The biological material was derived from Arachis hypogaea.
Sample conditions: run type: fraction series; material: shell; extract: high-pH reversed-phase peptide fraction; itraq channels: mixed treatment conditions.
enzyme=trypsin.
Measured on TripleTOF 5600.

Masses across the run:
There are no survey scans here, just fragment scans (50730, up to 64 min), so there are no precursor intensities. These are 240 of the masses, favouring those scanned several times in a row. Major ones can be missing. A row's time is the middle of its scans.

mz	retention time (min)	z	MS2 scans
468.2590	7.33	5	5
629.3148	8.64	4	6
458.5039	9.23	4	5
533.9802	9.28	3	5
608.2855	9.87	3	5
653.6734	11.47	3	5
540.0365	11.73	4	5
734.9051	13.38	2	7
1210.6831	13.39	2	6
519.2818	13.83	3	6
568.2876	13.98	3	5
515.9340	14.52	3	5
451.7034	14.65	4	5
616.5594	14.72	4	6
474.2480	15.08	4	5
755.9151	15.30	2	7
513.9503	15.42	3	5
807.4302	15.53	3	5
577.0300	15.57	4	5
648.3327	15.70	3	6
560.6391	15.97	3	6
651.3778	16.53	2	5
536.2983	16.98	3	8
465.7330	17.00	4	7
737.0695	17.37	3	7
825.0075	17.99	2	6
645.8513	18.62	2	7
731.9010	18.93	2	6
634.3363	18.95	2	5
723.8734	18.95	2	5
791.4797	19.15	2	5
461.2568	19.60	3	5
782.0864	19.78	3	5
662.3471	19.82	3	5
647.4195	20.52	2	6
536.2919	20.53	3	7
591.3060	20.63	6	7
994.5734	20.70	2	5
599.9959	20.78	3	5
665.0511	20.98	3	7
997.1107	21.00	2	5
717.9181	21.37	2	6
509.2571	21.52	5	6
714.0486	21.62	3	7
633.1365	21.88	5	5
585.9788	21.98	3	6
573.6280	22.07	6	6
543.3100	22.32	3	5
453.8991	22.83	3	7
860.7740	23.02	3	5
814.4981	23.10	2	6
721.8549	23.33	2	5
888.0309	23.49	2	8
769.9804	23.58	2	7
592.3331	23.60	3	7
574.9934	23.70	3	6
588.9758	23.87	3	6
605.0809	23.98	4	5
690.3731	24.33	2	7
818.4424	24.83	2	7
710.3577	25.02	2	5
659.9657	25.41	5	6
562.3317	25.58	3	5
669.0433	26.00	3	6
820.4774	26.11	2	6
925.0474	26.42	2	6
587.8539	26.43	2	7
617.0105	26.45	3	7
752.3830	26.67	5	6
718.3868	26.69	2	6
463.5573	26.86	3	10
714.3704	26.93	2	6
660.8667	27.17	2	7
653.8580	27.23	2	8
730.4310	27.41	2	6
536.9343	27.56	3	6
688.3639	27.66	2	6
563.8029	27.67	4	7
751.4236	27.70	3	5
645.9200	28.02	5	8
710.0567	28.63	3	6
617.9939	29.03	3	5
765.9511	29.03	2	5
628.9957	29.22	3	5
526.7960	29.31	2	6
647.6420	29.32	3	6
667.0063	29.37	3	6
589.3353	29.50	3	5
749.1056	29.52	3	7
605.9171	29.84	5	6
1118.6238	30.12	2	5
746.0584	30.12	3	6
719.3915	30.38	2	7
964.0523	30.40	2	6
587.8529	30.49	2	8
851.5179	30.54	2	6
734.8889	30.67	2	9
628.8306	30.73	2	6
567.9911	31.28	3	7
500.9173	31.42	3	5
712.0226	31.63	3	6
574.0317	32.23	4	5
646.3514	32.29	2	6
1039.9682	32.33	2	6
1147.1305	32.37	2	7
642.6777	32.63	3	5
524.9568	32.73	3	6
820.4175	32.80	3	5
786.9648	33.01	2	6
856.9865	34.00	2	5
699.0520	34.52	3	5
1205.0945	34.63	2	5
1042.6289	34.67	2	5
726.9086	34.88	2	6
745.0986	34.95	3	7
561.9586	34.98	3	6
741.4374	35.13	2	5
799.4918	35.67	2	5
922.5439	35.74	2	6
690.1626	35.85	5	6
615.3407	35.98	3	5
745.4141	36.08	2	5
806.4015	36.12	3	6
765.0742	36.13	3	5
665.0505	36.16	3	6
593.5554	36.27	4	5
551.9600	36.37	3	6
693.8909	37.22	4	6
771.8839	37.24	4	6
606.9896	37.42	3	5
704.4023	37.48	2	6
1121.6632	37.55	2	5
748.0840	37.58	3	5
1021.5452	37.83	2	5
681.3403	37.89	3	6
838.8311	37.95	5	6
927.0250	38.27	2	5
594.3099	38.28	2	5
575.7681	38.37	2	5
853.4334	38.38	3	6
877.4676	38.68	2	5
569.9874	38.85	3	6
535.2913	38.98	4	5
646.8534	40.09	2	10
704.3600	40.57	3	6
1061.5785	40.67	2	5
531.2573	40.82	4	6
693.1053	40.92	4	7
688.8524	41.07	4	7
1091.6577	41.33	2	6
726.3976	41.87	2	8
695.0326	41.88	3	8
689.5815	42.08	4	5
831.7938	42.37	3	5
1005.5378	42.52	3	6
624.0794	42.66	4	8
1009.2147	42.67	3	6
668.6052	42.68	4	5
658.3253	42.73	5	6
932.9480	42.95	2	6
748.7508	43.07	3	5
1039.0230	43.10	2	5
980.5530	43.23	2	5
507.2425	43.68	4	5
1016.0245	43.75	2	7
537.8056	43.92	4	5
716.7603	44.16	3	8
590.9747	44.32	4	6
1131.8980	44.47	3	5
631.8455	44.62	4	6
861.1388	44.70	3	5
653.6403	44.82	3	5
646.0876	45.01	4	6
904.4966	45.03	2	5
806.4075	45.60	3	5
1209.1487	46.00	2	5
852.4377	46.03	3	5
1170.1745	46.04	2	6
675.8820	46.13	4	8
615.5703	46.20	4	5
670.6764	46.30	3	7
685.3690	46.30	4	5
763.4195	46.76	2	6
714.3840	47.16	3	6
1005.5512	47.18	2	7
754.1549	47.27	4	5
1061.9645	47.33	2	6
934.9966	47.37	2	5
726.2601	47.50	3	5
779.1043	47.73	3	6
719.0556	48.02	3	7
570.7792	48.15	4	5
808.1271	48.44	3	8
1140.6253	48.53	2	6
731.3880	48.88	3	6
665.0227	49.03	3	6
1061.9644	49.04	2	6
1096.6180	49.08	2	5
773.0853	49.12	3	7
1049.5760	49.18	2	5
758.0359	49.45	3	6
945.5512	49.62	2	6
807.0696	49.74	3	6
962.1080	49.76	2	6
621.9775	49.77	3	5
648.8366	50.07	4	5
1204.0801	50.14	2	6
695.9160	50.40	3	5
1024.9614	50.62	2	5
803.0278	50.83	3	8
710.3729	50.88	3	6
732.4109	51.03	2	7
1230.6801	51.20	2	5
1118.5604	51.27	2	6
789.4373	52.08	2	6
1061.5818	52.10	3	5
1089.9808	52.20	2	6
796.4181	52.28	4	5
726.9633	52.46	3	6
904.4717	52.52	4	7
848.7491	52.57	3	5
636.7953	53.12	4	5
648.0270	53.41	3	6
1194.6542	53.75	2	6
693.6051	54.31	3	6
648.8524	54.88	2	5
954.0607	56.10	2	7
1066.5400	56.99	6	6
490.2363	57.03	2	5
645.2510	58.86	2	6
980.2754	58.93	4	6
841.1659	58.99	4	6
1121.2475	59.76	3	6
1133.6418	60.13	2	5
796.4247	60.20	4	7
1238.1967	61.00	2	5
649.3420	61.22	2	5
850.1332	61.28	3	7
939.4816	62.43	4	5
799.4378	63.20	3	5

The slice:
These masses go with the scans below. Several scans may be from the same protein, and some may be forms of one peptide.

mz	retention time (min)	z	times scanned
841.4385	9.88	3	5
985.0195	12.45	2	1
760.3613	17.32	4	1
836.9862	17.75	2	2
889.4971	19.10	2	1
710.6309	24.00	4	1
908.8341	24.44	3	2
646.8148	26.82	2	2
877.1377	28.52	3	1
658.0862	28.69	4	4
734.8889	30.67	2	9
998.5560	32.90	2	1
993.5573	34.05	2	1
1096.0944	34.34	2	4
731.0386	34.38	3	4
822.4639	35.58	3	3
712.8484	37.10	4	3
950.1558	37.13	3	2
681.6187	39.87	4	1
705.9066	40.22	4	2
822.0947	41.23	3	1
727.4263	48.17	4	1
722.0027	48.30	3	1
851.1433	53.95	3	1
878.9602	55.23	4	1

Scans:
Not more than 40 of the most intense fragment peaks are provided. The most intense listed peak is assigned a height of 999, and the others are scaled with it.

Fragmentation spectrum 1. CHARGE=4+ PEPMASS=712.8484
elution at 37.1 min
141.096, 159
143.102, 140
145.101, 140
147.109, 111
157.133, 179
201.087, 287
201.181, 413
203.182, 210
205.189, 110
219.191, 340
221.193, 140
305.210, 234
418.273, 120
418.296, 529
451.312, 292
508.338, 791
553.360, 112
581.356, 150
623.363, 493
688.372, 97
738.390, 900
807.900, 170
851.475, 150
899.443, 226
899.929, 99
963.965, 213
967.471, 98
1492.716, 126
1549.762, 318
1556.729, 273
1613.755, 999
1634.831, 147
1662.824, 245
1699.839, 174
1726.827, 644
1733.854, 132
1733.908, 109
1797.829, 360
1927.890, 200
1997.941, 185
Annotation:
m/z 451.31: y(1)+
m/z 508.34: y(2)+
m/z 623.36: y(3)+
m/z 738.39: y(4)+
m/z 851.48: y(5)+
m/z 418.30: b(1)+
m/z 581.36: b(2)+
m/z 1556.73: b(10)+
m/z 1613.76: b(11)+
m/z 1726.83: b(12)+
m/z 899.44: b(13)++
m/z 963.97: b(14)++
m/z 1997.94: b(15)+
m/z 1549.76: b(11)-CH4SO+
m/z 553.36: a(2)+
m/z 201.09: int. EA
m/z 305.21: cleaved tag
Proposed sequence: (itraq8)-LYM(ox)EARPMEDGLAEAIDDGK(itraq8)
Estimated probability: 60%
Other contenders: (itraq8)-LYMEARPM(ox)EDGLAEAIDDGK(itraq8) - 40%

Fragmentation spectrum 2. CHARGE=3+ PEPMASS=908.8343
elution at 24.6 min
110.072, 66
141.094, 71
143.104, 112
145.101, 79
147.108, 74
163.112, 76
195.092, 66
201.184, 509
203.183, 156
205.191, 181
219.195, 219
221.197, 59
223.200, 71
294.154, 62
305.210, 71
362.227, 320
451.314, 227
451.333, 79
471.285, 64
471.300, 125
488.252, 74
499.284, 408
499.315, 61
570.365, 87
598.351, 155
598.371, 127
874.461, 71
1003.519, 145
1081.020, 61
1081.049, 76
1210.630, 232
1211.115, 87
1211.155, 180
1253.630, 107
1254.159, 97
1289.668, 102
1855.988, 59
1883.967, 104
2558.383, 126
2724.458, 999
Annotation:
m/z 451.31: y(1)+
m/z 362.23: b(1)+
m/z 499.28: b(2)+
m/z 598.37: b(3)+
m/z 874.46: b(5)+
m/z 1003.52: b(6)+
m/z 1883.97: b(14)+
m/z 1081.05: b(16)++
m/z 471.30: a(2)+
m/z 570.37: a(3)+
m/z 2724.46: prec+
m/z 110.07: H immonium
m/z 305.21: cleaved tag
Proposed sequence: (itraq8)-GHVFEEMQRPGTPLYNIK(itraq8)
Estimated probability: 90%
Other contenders: none

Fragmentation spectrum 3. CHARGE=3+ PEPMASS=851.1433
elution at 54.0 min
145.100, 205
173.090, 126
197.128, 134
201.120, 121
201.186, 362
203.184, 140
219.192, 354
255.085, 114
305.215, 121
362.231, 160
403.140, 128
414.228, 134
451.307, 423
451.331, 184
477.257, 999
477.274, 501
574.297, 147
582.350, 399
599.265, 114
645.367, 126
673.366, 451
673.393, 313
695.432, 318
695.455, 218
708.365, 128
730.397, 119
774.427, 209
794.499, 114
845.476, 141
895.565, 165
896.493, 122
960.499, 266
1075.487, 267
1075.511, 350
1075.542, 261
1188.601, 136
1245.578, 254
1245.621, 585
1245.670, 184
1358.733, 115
Annotation:
m/z 582.35: y(2)+
m/z 695.43: y(3)+
m/z 794.50: y(4)+
m/z 895.57: y(5)+
m/z 362.23: b(1)+
m/z 477.26: b(2)+
m/z 673.39: b(4)+
m/z 774.43: b(5)+
m/z 845.48: b(6)+
m/z 960.50: b(7)+
m/z 1075.51: b(8)+
m/z 1188.60: b(9)+
m/z 1245.62: b(10)+
m/z 1358.73: b(11)+
m/z 173.09: int. TA
m/z 197.13: int. PV
m/z 599.27: int. PVTADD
Proposed sequence: (itraq8)-GDPVTADDLGLGGALTVLMK(itraq8)
Estimated probability: 99%
Other contenders: none

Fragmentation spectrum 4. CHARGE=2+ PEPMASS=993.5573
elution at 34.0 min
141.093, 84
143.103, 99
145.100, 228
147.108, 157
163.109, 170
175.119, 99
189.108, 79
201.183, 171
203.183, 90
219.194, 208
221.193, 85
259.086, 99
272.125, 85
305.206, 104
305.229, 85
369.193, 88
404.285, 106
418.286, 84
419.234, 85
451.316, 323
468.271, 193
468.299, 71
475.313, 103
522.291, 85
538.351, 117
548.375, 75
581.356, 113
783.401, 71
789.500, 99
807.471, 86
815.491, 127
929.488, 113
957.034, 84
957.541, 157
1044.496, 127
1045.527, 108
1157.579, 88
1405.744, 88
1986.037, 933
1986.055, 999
Annotation:
m/z 451.32: y(1)+
m/z 538.35: y(2)+
m/z 1405.74: y(9)+
m/z 468.27: b(1)+
m/z 581.36: b(2)+
m/z 929.49: b(5)+
m/z 1986.06: prec+
Proposed sequence: (itraq8)-YLSNFDLYQSK(itraq8)
Estimated probability: 70%
Other contenders: none

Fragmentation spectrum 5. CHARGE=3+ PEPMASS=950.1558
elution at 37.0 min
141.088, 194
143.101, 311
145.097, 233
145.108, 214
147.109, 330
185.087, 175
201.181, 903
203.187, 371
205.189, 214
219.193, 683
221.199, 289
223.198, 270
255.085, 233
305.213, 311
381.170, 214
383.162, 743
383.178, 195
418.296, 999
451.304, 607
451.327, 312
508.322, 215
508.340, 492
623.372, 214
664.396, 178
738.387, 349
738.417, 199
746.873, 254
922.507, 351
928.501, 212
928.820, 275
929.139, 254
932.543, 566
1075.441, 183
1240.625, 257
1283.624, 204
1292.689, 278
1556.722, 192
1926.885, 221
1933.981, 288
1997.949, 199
Annotation:
m/z 508.34: y(2)+
m/z 623.37: y(3)+
m/z 738.39: y(4)+
m/z 922.51: y(6)+
m/z 1292.69: y(10)+
m/z 418.30: b(1)+
m/z 1556.72: b(10)+
m/z 1926.89: b(14)+
m/z 1997.95: b(15)+
m/z 664.40: b(3)-CH4SO+
m/z 305.21: cleaved tag
Proposed sequence: (itraq8)-LYM(ox)EARPMEDGLAEAIDDGK(itraq8)
Estimated probability: 55%
Other contenders: (itraq8)-LYMEARPM(ox)EDGLAEAIDDGK(itraq8) - 30%

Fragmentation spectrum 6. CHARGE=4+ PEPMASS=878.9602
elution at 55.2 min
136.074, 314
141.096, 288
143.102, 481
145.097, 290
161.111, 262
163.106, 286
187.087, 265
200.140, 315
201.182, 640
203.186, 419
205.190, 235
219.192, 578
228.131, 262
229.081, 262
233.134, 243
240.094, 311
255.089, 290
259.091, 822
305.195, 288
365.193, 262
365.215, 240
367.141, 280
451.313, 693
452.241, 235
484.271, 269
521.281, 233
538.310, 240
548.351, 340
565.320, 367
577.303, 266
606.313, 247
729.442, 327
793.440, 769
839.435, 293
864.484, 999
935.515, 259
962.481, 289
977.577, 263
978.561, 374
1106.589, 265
Annotation:
m/z 451.31: y(1)+
m/z 452.24: b(1)+
m/z 565.32: b(2)+
m/z 793.44: b(4)+
m/z 864.48: b(5)+
m/z 977.58: b(6)+
m/z 1106.59: b(7)+
m/z 729.44: b(4)-CH4SO+
m/z 228.13: int. GGI
m/z 136.07: Y immonium
Proposed sequence: (itraq8)-M(ox)ILDAIEQVGGIYVVTADHGNAEDMVK(itraq8)
Estimated probability: 60%
Other contenders: none

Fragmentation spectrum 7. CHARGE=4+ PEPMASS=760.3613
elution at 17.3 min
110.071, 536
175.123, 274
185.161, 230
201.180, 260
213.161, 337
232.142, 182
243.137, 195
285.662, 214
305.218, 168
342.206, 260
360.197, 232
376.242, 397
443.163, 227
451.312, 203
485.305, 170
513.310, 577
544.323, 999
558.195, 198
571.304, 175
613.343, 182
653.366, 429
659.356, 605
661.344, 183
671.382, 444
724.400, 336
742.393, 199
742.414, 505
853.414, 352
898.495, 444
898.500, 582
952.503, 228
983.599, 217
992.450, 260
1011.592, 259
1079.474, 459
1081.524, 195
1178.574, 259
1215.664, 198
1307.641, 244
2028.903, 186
Annotation:
m/z 232.14: y(2)+
m/z 360.20: y(4)+
m/z 544.32: y(6)+
m/z 659.36: y(7)+
m/z 853.41: y(9)+
m/z 952.50: y(10)+
m/z 1081.52: y(11)+
m/z 376.24: b(1)+
m/z 513.31: b(2)+
m/z 671.38: b(4)+
m/z 742.41: b(5)+
m/z 898.50: b(7)+
m/z 1011.59: b(8)+
m/z 653.37: b(4)-H2O+
m/z 724.40: b(5)-H2O+
m/z 485.31: a(2)+
m/z 983.60: a(8)+
m/z 110.07: H immonium
Proposed sequence: (itraq8)-AHGTAVGLPTEDDMGNSEVGHN(deam)ALGAGR
Estimated probability: 90%
Other contenders: none

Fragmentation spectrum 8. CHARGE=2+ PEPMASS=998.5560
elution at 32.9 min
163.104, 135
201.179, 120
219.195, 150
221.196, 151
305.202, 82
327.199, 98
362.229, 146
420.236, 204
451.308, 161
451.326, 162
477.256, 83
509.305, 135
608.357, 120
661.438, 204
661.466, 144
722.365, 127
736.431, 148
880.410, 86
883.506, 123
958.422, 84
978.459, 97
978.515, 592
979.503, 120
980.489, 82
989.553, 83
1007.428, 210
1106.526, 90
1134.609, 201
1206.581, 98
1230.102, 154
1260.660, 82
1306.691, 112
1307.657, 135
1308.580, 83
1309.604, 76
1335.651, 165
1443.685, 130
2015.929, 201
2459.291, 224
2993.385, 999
Annotation:
m/z 451.33: y(1)+
m/z 661.47: y(3)+
m/z 1260.66: y(7)+
m/z 362.23: b(1)+
m/z 509.31: b(2)+
m/z 736.43: b(4)+
m/z 883.51: b(5)+
m/z 1206.58: b(7)+
m/z 1335.65: b(8)+
m/z 989.55: prec-H2O++
Proposed sequence: (itraq8)-GFVQFC(cam)YEPIK(itraq8)
Estimated probability: 99%
Other contenders: none

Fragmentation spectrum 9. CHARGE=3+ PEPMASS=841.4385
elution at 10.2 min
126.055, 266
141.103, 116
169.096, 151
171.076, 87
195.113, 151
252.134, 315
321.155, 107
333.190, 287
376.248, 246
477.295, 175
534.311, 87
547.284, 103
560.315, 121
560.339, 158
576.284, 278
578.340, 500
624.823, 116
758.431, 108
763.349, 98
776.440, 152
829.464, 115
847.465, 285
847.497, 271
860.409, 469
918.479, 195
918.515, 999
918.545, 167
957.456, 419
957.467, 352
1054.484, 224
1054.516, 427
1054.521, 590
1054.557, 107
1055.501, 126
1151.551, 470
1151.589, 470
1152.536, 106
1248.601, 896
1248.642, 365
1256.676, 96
Annotation:
m/z 333.19: y(3)+
m/z 547.28: y(5)+
m/z 763.35: y(7)+
m/z 860.41: y(8)+
m/z 957.47: y(9)+
m/z 1054.52: y(10)+
m/z 1151.55: y(11)+
m/z 576.28: y(11)++
m/z 1248.64: y(12)+
m/z 624.82: y(12)++
m/z 376.25: b(1)+
m/z 477.30: b(2)+
m/z 578.34: b(3)+
m/z 776.44: b(5)+
m/z 847.50: b(6)+
m/z 918.52: b(7)+
m/z 560.34: b(3)-H2O+
m/z 758.43: b(5)-H2O+
m/z 829.46: b(6)-H2O+
m/z 1256.68: b(11)-H2O+
m/z 141.10: int. AP-CO
m/z 169.10: int. AP
m/z 195.11: int. PP
Proposed sequence: (itraq8)-ATTPTAAPATSPPPPPSEVDASR
Estimated probability: 99%
Other contenders: none

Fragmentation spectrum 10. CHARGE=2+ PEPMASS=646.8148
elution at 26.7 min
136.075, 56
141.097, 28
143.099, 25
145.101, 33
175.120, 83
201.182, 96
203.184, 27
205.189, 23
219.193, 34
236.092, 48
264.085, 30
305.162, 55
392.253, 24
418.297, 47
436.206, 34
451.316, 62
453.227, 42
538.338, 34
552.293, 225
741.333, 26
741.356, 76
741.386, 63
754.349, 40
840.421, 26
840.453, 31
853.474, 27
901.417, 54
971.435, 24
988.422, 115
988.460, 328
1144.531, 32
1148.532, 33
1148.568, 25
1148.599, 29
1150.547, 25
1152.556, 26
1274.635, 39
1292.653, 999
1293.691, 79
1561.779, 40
Annotation:
m/z 175.12: y(1)+
m/z 453.23: y(3)+
m/z 552.29: y(4)+
m/z 754.35: y(6)+
m/z 901.42: y(7)+
m/z 741.39: b(4)+
m/z 840.45: b(5)+
m/z 305.16: y(2)-NH3+
m/z 436.21: y(3)-NH3+
m/z 1292.65: prec+
Proposed sequence: (itraq8)-SFSDVMFR
Estimated probability: 99%
Other contenders: none

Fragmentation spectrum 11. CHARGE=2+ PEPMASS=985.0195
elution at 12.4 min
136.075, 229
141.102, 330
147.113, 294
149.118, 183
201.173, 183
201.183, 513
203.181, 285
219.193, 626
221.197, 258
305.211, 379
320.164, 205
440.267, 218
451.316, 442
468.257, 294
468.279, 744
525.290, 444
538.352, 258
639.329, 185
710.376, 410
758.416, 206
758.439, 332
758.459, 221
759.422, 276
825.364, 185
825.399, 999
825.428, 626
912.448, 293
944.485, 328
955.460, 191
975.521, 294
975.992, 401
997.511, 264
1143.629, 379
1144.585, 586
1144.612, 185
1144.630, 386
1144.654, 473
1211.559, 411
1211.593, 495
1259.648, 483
Annotation:
m/z 451.32: y(1)+
m/z 538.35: y(2)+
m/z 758.44: y(4)+
m/z 944.49: y(6)+
m/z 1144.61: y(8)+
m/z 1259.65: y(9)+
m/z 468.28: b(1)+
m/z 525.29: b(2)+
m/z 639.33: b(4)+
m/z 710.38: b(5)+
m/z 825.40: b(6)+
m/z 912.45: b(7)+
m/z 1211.59: b(10)+
m/z 975.99: prec-H2O++
m/z 136.08: Y immonium
m/z 305.21: cleaved tag
Proposed sequence: (itraq8)-YGGGAN(deam)SLADGYSK(itraq8)
Estimated probability: 90%
Other contenders: none

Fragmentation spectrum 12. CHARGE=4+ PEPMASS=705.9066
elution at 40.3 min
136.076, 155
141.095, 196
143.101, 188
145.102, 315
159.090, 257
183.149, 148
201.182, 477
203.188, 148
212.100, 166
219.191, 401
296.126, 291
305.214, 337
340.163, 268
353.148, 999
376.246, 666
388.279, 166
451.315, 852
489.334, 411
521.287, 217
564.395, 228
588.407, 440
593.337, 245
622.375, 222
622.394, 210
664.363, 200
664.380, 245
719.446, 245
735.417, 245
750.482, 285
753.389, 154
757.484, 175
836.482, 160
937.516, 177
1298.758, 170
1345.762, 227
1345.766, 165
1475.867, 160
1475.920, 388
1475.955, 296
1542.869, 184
Annotation:
m/z 593.34: y(5)+
m/z 664.38: y(6)+
m/z 735.42: y(7)+
m/z 937.52: y(9)+
m/z 1345.76: y(13)+
m/z 376.25: b(1)+
m/z 489.33: b(2)+
m/z 588.41: b(3)+
m/z 719.45: b(4)+
m/z 1475.92: b(8)+
m/z 757.48: int. PNLK(itraq8)
m/z 136.08: Y immonium
m/z 305.21: cleaved tag
Proposed sequence: (itraq8)-AIVMPNLK(itraq8)PPITTTAAALAYR
Estimated probability: 90%
Other contenders: none

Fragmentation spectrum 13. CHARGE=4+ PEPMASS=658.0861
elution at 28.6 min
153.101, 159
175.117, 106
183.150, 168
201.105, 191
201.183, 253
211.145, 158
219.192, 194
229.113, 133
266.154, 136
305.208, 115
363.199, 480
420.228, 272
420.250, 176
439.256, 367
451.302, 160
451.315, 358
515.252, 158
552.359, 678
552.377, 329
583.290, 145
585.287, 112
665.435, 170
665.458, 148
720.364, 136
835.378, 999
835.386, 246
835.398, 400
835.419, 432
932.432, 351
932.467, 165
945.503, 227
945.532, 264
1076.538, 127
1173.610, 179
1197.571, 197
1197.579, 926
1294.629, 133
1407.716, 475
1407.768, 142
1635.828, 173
Annotation:
m/z 451.32: y(1)+
m/z 552.36: y(2)+
m/z 665.46: y(3)+
m/z 720.36: b(3)+
m/z 835.39: b(4)+
m/z 932.43: b(5)+
m/z 515.25: b(6)++
m/z 1197.58: b(8)+
m/z 1294.63: b(9)+
m/z 1407.72: b(10)+
m/z 1635.83: b(12)+
m/z 363.20: int. PPPA
m/z 439.26: int. PLID
Proposed sequence: (itraq8)-DYHDPPPAPLIDAEELTK(itraq8)
Estimated probability: 99%
Other contenders: none

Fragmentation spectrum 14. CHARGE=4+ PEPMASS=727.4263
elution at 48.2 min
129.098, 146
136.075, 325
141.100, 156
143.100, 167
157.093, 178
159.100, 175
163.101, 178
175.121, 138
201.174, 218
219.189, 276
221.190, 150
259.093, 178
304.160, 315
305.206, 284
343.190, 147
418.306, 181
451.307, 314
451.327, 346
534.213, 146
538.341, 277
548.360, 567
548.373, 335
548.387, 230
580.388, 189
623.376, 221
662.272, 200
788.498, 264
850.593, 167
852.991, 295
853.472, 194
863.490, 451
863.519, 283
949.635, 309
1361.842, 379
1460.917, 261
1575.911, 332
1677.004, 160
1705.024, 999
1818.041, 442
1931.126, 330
Annotation:
m/z 451.33: y(1)+
m/z 548.37: y(2)+
m/z 863.49: y(5)+
m/z 850.59: b(2)+
m/z 1361.84: b(7)+
m/z 1460.92: b(8)+
m/z 1705.02: b(10)+
m/z 852.99: b(10)++
m/z 1818.04: b(11)+
m/z 1931.13: b(12)+
m/z 1677.00: a(10)+
Proposed sequence: (itraq8)-IK(itraq8)VPISDVDEILLPSMPK(itraq8)
Estimated probability: 90%
Other contenders: none

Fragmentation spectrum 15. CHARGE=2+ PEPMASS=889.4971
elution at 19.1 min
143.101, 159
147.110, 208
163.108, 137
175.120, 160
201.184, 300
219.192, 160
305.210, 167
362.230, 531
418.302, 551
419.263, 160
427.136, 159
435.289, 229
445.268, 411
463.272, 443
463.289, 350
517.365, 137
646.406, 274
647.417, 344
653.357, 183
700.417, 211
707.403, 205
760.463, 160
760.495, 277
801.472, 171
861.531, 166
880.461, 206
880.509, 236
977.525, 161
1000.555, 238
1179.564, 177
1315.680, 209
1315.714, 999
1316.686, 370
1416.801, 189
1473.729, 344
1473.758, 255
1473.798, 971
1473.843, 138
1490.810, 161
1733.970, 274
Annotation:
m/z 175.12: y(1)+
m/z 700.42: y(7)+
m/z 801.47: y(8)+
m/z 1000.56: y(10)+
m/z 1315.71: y(13)+
m/z 362.23: b(1)+
m/z 463.29: b(2)+
m/z 707.40: b(4)+
m/z 977.53: b(7)+
m/z 1490.81: b(13)+
m/z 445.27: b(2)-H2O+
m/z 1473.76: b(13)-NH3+
m/z 435.29: a(2)+
m/z 880.51: prec-H2O++
Proposed sequence: (itraq8)-GTPFAAQTAAGNVIR
Estimated probability: 99%
Other contenders: none

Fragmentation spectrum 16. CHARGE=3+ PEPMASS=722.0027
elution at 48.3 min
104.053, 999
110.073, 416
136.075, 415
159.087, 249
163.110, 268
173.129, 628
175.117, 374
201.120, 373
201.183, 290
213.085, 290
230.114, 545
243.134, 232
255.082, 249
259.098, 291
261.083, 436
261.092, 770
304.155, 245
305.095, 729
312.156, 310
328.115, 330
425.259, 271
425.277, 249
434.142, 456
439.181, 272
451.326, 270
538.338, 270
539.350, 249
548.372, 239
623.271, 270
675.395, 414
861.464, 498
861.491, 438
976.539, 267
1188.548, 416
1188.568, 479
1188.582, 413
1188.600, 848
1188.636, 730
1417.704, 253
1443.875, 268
Annotation:
m/z 175.12: y(1)+
m/z 425.26: y(3)+
m/z 538.34: y(4)+
m/z 675.40: y(5)+
m/z 861.49: y(6)+
m/z 1188.60: y(9)+
m/z 1417.70: y(11)+
m/z 305.10: b(2)+
m/z 434.14: b(3)+
m/z 1188.55: b(10)+
m/z 328.12: int. PDD
m/z 104.05: M immonium
m/z 110.07: H immonium
Proposed sequence: (ac)-MMELSITQPDDWHLHLR
Estimated probability: 99%
Other contenders: none

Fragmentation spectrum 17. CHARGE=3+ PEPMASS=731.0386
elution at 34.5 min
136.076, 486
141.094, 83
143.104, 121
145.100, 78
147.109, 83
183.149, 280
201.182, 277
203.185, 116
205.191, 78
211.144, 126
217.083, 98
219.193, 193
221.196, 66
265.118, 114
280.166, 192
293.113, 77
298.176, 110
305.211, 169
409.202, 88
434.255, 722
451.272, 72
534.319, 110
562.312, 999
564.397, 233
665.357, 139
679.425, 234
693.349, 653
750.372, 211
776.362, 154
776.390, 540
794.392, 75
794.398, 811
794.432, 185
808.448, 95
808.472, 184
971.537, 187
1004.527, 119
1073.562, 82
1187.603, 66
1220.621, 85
Annotation:
m/z 564.40: y(2)+
m/z 679.43: y(3)+
m/z 808.47: y(4)+
m/z 971.54: y(5)+
m/z 1187.60: y(7)+
m/z 434.26: b(1)+
m/z 562.31: b(2)+
m/z 693.35: b(3)+
m/z 794.40: b(4)+
m/z 1004.53: b(6)+
m/z 1220.62: b(8)+
m/z 776.39: b(4)-H2O+
m/z 1073.56: b(7)-H2O+
m/z 534.32: a(2)+
m/z 665.36: a(3)+
m/z 183.15: int. PL-CO
m/z 211.14: int. PL
m/z 217.08: int. SE
m/z 265.12: int. EY-CO
m/z 280.17: int. PLS-H2O
m/z 293.11: int. EY
m/z 298.18: int. PLS
m/z 136.08: Y immonium
m/z 305.21: cleaved tag
Proposed sequence: (itraq8)-EQMTPLSEYEDK(itraq8)L
Estimated probability: 99%
Other contenders: none

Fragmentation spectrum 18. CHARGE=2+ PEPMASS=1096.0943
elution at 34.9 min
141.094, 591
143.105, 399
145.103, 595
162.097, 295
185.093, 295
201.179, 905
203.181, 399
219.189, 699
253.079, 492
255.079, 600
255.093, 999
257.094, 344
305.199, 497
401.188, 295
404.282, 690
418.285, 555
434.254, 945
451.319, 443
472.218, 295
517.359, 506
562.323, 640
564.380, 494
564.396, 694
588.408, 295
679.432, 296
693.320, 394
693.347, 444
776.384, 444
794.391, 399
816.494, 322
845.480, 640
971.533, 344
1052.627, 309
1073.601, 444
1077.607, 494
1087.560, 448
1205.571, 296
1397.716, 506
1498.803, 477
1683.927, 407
Same neutral mass as scan 17, at another charge and at about the same time. Shared peaks include scan 17's b(1)+, b(2)+, b(3)+, b(4)+, y(2)+, y(3)+ and y(5)+.
Annotation:
m/z 564.40: y(2)+
m/z 679.43: y(3)+
m/z 971.53: y(5)+
m/z 1498.80: y(10)+
m/z 434.25: b(1)+
m/z 562.32: b(2)+
m/z 693.35: b(3)+
m/z 794.39: b(4)+
m/z 776.38: b(4)-H2O+
m/z 1087.56: prec-NH3++
Proposed sequence: (itraq8)-EQMTPLSEYEDK(itraq8)L
Estimated probability: 99%
Other contenders: none

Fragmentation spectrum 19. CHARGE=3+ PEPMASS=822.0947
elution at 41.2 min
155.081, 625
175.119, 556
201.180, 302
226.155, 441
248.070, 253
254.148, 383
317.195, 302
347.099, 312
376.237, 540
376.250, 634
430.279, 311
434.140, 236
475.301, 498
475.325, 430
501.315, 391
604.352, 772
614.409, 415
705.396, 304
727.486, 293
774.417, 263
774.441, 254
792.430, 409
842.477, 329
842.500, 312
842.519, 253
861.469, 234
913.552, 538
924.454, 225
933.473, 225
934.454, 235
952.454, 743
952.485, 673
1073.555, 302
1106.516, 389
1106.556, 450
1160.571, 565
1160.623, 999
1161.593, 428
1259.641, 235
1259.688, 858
Annotation:
m/z 175.12: y(1)+
m/z 317.20: y(3)+
m/z 430.28: y(4)+
m/z 501.32: y(5)+
m/z 614.41: y(6)+
m/z 727.49: y(7)+
m/z 842.50: y(8)+
m/z 913.55: y(9)+
m/z 1160.62: y(11)+
m/z 1259.69: y(12)+
m/z 376.25: b(1)+
m/z 475.33: b(2)+
m/z 604.35: b(3)+
m/z 705.40: b(4)+
m/z 792.43: b(5)+
m/z 952.49: b(6)+
m/z 1106.56: b(8)+
m/z 774.44: b(5)-H2O+
m/z 934.45: b(6)-H2O+
m/z 155.08: int. PG
m/z 248.07: int. SC(cam)
Proposed sequence: (itraq8)-AVETSC(cam)PGVVSC(cam)ADILALAAR
Estimated probability: 99%
Other contenders: none

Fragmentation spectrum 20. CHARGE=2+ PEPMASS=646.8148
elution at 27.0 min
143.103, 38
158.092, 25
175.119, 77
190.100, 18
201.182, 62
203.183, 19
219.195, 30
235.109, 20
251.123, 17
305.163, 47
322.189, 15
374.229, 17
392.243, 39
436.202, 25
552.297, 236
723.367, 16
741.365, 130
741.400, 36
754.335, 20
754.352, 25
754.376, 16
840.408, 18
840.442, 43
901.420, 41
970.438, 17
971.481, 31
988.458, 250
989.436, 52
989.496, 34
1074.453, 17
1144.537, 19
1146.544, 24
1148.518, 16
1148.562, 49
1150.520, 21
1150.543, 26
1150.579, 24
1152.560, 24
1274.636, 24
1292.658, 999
The same precursor as scan 10 and at about the same time. Recurring here: that scan's b(5)+, y(1)+, y(4)+, y(6)+ and y(7)+.
Annotation:
m/z 175.12: y(1)+
m/z 322.19: y(2)+
m/z 552.30: y(4)+
m/z 754.35: y(6)+
m/z 901.42: y(7)+
m/z 392.24: b(1)+
m/z 741.37: b(4)+
m/z 840.44: b(5)+
m/z 971.48: b(6)+
m/z 158.09: y(1)-NH3+
m/z 305.16: y(2)-NH3+
m/z 436.20: y(3)-NH3+
m/z 723.37: b(4)-H2O+
m/z 1292.66: prec+
Proposed sequence: (itraq8)-SFSDVMFR
Estimated probability: 99%
Other contenders: none

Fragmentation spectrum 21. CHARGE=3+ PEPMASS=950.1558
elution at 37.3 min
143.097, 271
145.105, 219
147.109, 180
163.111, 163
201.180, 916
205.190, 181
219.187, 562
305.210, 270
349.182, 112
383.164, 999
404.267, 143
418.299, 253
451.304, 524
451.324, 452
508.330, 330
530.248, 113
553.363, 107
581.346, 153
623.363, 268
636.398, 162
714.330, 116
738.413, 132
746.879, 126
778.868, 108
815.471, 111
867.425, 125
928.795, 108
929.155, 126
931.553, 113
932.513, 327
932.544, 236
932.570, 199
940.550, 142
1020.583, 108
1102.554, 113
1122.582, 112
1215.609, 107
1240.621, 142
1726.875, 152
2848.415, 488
Annotation:
m/z 451.32: y(1)+
m/z 508.33: y(2)+
m/z 623.36: y(3)+
m/z 1122.58: y(8)+
m/z 418.30: b(1)+
m/z 581.35: b(2)+
m/z 778.87: b(10)++
m/z 1726.88: b(12)+
m/z 553.36: a(2)+
m/z 2848.42: prec+
m/z 305.21: cleaved tag
Proposed sequence: (itraq8)-LYM(ox)EARPMEDGLAEAIDDGK(itraq8)
Estimated probability: 50%
Other contenders: (itraq8)-LYMEARPM(ox)EDGLAEAIDDGK(itraq8) - 35%

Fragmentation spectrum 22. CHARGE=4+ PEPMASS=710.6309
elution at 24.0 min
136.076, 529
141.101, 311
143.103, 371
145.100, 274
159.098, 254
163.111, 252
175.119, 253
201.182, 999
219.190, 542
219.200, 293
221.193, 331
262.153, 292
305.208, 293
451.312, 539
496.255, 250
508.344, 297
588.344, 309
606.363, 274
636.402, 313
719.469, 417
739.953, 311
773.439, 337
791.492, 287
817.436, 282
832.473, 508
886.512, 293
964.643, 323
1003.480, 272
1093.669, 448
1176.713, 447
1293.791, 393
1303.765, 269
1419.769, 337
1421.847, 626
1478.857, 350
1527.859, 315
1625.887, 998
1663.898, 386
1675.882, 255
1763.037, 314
Annotation:
m/z 175.12: y(1)+
m/z 791.49: y(4)+
m/z 719.47: b(4)+
Proposed sequence: (itraq8)-TSILVSEEDEQATIVEPSK(itraq8)R
Estimated probability: 50%
Other contenders: none
Probably co-isolated: (itraq8)-K(itraq8)NIETVQGANVYPAAQQMLIHQGK(itraq8) (5+, m/z 710.99): y(3)+ 636.40, b(3)+ 964.64, b(6)+ 1293.79, b(11)+ 1763.04

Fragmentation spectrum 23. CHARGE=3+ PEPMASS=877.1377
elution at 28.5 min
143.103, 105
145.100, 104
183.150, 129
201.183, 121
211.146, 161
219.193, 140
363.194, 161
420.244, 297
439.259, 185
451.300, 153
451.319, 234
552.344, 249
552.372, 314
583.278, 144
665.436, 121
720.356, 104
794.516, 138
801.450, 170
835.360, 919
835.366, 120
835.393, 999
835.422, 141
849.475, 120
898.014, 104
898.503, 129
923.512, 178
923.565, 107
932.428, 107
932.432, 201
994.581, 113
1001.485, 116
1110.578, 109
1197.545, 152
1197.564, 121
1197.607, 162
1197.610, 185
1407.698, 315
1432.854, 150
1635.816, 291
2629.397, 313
The same neutral mass as scan 13, in a different charge state and at about the same time. Recurring here: scan 13's b(3)+, b(4)+, b(5)+, b(8)+, b(10)+, b(12)+, y(1)+ and y(2)+.
Annotation:
m/z 451.32: y(1)+
m/z 552.37: y(2)+
m/z 994.58: y(6)+
m/z 849.48: y(13)++
m/z 898.01: y(14)++
m/z 420.24: b(1)+
m/z 720.36: b(3)+
m/z 835.39: b(4)+
m/z 932.43: b(5)+
m/z 1197.56: b(8)+
m/z 1407.70: b(10)+
m/z 1635.82: b(12)+
m/z 2629.40: prec+
Proposed sequence: (itraq8)-DYHDPPPAPLIDAEELTK(itraq8)
Estimated probability: 99%
Other contenders: none

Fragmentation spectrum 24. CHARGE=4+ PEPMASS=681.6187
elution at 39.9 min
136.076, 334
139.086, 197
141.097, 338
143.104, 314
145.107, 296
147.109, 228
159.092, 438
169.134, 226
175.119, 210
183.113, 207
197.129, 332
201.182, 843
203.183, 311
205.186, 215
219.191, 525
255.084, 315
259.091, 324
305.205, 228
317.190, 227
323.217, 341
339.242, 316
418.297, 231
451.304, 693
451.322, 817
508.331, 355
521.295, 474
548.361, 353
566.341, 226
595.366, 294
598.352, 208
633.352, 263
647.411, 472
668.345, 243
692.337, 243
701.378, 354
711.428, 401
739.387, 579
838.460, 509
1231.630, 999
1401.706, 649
Annotation:
m/z 451.32: y(1)+
m/z 598.35: y(2)+
m/z 711.43: y(3)+
m/z 633.35: b(3)+
m/z 317.19: b(3)++
m/z 1231.63: b(9)+
m/z 1401.71: b(11)+
m/z 701.38: b(11)++
Proposed sequence: (itraq8)-RGDPVTADDLGLGGALTVLM(ox)K(itraq8)
Estimated probability: 90%
Other contenders: none

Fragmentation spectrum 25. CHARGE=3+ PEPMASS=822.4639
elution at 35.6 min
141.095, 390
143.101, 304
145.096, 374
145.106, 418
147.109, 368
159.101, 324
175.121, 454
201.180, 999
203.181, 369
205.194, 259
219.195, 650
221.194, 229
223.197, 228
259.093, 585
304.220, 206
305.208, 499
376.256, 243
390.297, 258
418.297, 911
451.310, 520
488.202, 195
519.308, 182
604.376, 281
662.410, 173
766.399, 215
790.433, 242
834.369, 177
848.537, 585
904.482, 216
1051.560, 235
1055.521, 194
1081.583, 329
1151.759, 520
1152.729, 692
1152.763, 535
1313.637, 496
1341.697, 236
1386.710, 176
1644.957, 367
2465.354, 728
Annotation:
m/z 451.31: y(1)+
m/z 1152.76: y(5)+
m/z 418.30: b(1)+
m/z 604.38: b(2)+
m/z 790.43: b(4)+
m/z 904.48: b(5)+
m/z 1051.56: b(6)+
m/z 1313.64: b(8)+
m/z 390.30: a(1)+
Proposed sequence: (itraq8)-LWGENFFDPATK(itraq8)K(itraq8)
Estimated probability: 99%
Other contenders: none

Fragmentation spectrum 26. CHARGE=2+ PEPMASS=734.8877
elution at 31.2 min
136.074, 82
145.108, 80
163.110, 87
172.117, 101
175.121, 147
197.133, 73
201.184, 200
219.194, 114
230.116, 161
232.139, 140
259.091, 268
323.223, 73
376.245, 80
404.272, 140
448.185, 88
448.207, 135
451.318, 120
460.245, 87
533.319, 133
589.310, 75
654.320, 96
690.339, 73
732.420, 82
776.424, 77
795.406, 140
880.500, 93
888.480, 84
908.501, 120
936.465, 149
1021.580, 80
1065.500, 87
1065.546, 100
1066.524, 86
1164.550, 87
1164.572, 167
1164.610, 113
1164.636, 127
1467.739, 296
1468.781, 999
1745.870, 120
Annotation:
m/z 175.12: y(1)+
m/z 232.14: y(2)+
m/z 460.25: y(4)+
m/z 690.34: y(6)+
m/z 936.47: y(8)+
m/z 1065.50: y(9)+
m/z 404.27: b(1)+
m/z 533.32: b(2)+
m/z 880.50: b(5)+
m/z 1468.78: prec+
Proposed sequence: (itraq8)-VEFVTEVEGR
Estimated probability: 99%
Other contenders: none

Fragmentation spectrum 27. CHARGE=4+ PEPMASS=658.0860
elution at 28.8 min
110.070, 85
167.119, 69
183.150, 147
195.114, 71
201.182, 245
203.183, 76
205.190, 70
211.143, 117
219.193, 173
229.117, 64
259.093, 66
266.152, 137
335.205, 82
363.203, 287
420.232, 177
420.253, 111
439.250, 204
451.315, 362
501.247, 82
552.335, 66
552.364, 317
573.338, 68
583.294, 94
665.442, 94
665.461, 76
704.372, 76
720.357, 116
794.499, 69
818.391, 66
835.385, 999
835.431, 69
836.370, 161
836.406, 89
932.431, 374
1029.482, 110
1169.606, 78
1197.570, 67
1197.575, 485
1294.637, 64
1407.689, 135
The same precursor as scan 13 and at about the same time. Shared peaks include that scan's b(4)+, b(5)+, b(8)+, b(9)+, b(10)+, y(1)+, y(2)+ and y(3)+.
Annotation:
m/z 451.32: y(1)+
m/z 552.36: y(2)+
m/z 665.44: y(3)+
m/z 794.50: y(4)+
m/z 420.23: b(1)+
m/z 583.29: b(2)+
m/z 720.36: b(3)+
m/z 835.39: b(4)+
m/z 932.43: b(5)+
m/z 1029.48: b(6)+
m/z 1197.58: b(8)+
m/z 1294.64: b(9)+
m/z 1407.69: b(10)+
m/z 704.37: b(10)++
m/z 211.14: int. PL
m/z 229.12: int. ID
m/z 259.09: int. EE
m/z 439.25: int. PLID
m/z 573.34: int. PPPAPL
m/z 110.07: H immonium
Proposed sequence: (itraq8)-DYHDPPPAPLIDAEELTK(itraq8)
Estimated probability: 99%
Other contenders: none

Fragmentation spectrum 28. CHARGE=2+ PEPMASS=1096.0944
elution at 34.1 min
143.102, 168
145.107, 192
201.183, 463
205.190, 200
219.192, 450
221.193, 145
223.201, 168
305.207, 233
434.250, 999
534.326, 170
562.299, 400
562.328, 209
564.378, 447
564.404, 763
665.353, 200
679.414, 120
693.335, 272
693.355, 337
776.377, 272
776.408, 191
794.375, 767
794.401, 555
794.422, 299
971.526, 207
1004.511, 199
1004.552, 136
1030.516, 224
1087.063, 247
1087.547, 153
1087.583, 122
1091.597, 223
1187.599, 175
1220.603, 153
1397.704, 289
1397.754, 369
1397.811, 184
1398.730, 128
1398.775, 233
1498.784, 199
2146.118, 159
Same precursor as scan 18. Shared peaks include that scan's b(1)+, b(3)+, b(4)+, y(2)+, y(5)+ and y(10)+.
Annotation:
m/z 564.40: y(2)+
m/z 679.41: y(3)+
m/z 971.53: y(5)+
m/z 1187.60: y(7)+
m/z 1397.75: y(9)+
m/z 1498.78: y(10)+
m/z 434.25: b(1)+
m/z 562.30: b(2)+
m/z 693.36: b(3)+
m/z 794.40: b(4)+
m/z 1004.55: b(6)+
m/z 1220.60: b(8)+
m/z 1030.52: b(12)++
m/z 776.38: b(4)-H2O+
m/z 534.33: a(2)+
m/z 665.35: a(3)+
m/z 1087.06: prec-H2O++
m/z 1087.55: prec-NH3++
Proposed sequence: (itraq8)-EQMTPLSEYEDK(itraq8)L
Estimated probability: 99%
Other contenders: none

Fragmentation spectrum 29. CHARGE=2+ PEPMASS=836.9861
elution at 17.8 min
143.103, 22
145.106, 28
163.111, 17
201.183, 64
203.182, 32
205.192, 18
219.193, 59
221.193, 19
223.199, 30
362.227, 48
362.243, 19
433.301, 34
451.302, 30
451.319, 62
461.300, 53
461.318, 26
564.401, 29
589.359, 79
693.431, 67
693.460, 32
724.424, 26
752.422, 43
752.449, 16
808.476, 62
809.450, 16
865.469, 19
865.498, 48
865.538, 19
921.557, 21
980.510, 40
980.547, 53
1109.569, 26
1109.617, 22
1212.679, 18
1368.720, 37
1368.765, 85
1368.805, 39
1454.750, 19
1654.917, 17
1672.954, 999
Annotation:
m/z 451.32: y(1)+
m/z 564.40: y(2)+
m/z 693.43: y(3)+
m/z 808.48: y(4)+
m/z 921.56: y(5)+
m/z 1212.68: y(7)+
m/z 362.23: b(1)+
m/z 461.30: b(2)+
m/z 589.36: b(3)+
m/z 752.42: b(4)+
m/z 865.50: b(5)+
m/z 980.55: b(6)+
m/z 1109.57: b(7)+
m/z 433.30: a(2)+
m/z 724.42: a(4)+
Proposed sequence: (itraq8)-GVQYLN(deam)EIK(itraq8)
Estimated probability: 99%
Other contenders: none

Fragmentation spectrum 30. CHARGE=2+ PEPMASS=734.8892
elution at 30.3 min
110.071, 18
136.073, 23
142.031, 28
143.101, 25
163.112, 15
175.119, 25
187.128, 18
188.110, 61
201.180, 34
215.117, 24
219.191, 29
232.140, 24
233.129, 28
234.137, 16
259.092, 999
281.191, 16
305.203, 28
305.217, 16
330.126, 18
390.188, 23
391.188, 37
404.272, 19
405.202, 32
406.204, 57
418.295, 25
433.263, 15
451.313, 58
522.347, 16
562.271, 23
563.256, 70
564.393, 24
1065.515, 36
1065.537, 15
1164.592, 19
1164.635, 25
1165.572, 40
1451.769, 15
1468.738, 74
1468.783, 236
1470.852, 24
Same precursor as scan 26. The peaks in common include that scan's y(1)+, y(2)+ and y(9)+.
Annotation:
m/z 175.12: y(1)+
m/z 232.14: y(2)+
m/z 1065.52: y(9)+
m/z 215.12: y(2)-NH3+
Proposed sequence: (itraq8)-VEFVTEVEGR
Estimated probability: 90%
Other contenders: none

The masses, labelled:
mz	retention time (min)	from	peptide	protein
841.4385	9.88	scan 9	(itraq8)-ATTPTAAPATSPPPPPSEVDASR	Ferredoxin--nitrite reductase, chloroplastic (A0A444X377)
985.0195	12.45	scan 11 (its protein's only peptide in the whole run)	(itraq8)-YGGGAN(deam)SLADGYSK(itraq8)	Beta-galactosidase (A0A445BCW3) (rests on one peptide)
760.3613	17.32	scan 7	(itraq8)-AHGTAVGLPTEDDMGNSEVGHN(deam)ALGAGR	2,3-bisphosphoglycerate-independent phosphoglycerate mutase (A0A445DE35)
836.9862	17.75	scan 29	(itraq8)-GVQYLN(deam)EIK(itraq8)	Tr-type G domain-containing protein (A0A444Y212)
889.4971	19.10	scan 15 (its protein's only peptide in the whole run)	(itraq8)-GTPFAAQTAAGNVIR	rps11 (rests on one peptide)
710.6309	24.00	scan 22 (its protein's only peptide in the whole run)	(itraq8)-TSILVSEEDEQATIVEPSK(itraq8)R (uncertain)	Fructose-1,6-bisphosphatase, cytosolic (A0A444XUH2), if the peptide is right (rests on one peptide)
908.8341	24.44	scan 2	(itraq8)-GHVFEEMQRPGTPLYNIK(itraq8)	Tr-type G domain-containing protein (A0A444Y212)
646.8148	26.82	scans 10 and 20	(itraq8)-SFSDVMFR	Formate--tetrahydrofolate ligase (A0A445BDW2)
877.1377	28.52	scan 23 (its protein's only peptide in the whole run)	(itraq8)-DYHDPPPAPLIDAEELTK(itraq8)	Beta-galactosidase (A0A445BCW3) (rests on one peptide)
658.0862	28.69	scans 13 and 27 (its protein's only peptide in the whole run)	(itraq8)-DYHDPPPAPLIDAEELTK(itraq8)	Beta-galactosidase (A0A445BCW3) (rests on one peptide)
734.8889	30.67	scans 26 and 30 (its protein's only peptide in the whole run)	(itraq8)-VEFVTEVEGR	Ferredoxin thioredoxin reductase alpha chain domain-containing protein (A0A445D470) (rests on one peptide)
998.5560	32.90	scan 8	(itraq8)-GFVQFC(cam)YEPIK(itraq8)	Tr-type G domain-containing protein (A0A444Y212)
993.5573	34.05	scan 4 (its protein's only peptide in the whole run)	(itraq8)-YLSNFDLYQSK(itraq8) (uncertain)	Fe2OG dioxygenase domain-containing protein (A0A444YXS1), if the peptide is right (rests on one peptide)
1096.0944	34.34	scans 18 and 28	(itraq8)-EQMTPLSEYEDK(itraq8)L	Tr-type G domain-containing protein (A0A444Y212)
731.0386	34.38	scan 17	(itraq8)-EQMTPLSEYEDK(itraq8)L	Tr-type G domain-containing protein (A0A444Y212)
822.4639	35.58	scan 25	(itraq8)-LWGENFFDPATK(itraq8)K(itraq8)	Tr-type G domain-containing protein (A0A444Y212)
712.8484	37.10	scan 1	(itraq8)-LYM(ox)EARPMEDGLAEAIDDGK(itraq8) (site uncertain)	Tr-type G domain-containing protein (A0A444Y212)
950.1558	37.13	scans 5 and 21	(itraq8)-LYM(ox)EARPMEDGLAEAIDDGK(itraq8) (site uncertain)	Tr-type G domain-containing protein (A0A444Y212)
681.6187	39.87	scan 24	(itraq8)-RGDPVTADDLGLGGALTVLM(ox)K(itraq8)	Formate--tetrahydrofolate ligase (A0A445BDW2)
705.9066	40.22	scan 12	(itraq8)-AIVMPNLK(itraq8)PPITTTAAALAYR	Dihydroorotase, mitochondrial (A0A445BZA4)
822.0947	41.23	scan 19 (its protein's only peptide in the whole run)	(itraq8)-AVETSC(cam)PGVVSC(cam)ADILALAAR	Peroxidase (A0A444WUN0) (rests on one peptide)
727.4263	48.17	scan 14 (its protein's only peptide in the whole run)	(itraq8)-IK(itraq8)VPISDVDEILLPSMPK(itraq8)	Glycosyltransferase (A0A444ZQR5) (rests on one peptide)
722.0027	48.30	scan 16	(ac)-MMELSITQPDDWHLHLR	Dihydroorotase, mitochondrial (A0A445BZA4)
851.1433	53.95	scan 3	(itraq8)-GDPVTADDLGLGGALTVLMK(itraq8)	Formate--tetrahydrofolate ligase (A0A445BDW2)
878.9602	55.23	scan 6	(itraq8)-M(ox)ILDAIEQVGGIYVVTADHGNAEDMVK(itraq8) (uncertain)	2,3-bisphosphoglycerate-independent phosphoglycerate mutase (A0A445DE35), if the peptide is right

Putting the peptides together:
- Scans 1, 2, 5, 8, 17, 18, 21, 25, 28 and 29: 6 peptides of Tr-type G domain-containing protein (Ahy_B08g091358, A0A444Y212). These scans cover residues 373-385, 399-409, 716-735, 782-790, 882-899 and 960-972 of its 972 residues.
- Scans 3, 10, 20 and 24: 3 peptides of Formate--tetrahydrofolate ligase (Ahy_A09g041768, A0A445BDW2). These scans cover residues 189-196 and 297-317 of its 636 residues.
- Scans 11, 13, 23 and 27: 2 peptides of Beta-galactosidase (Ahy_A09g041488, A0A445BCW3). These scans cover residues 904-921 and 1041-1054 of its 1174 residues.
- Scans 12 and 16: 2 peptides of Dihydroorotase, mitochondrial (Ahy_A08g040461, A0A445BZA4). These scans cover residues 534-550 and 569-589 of its 880 residues.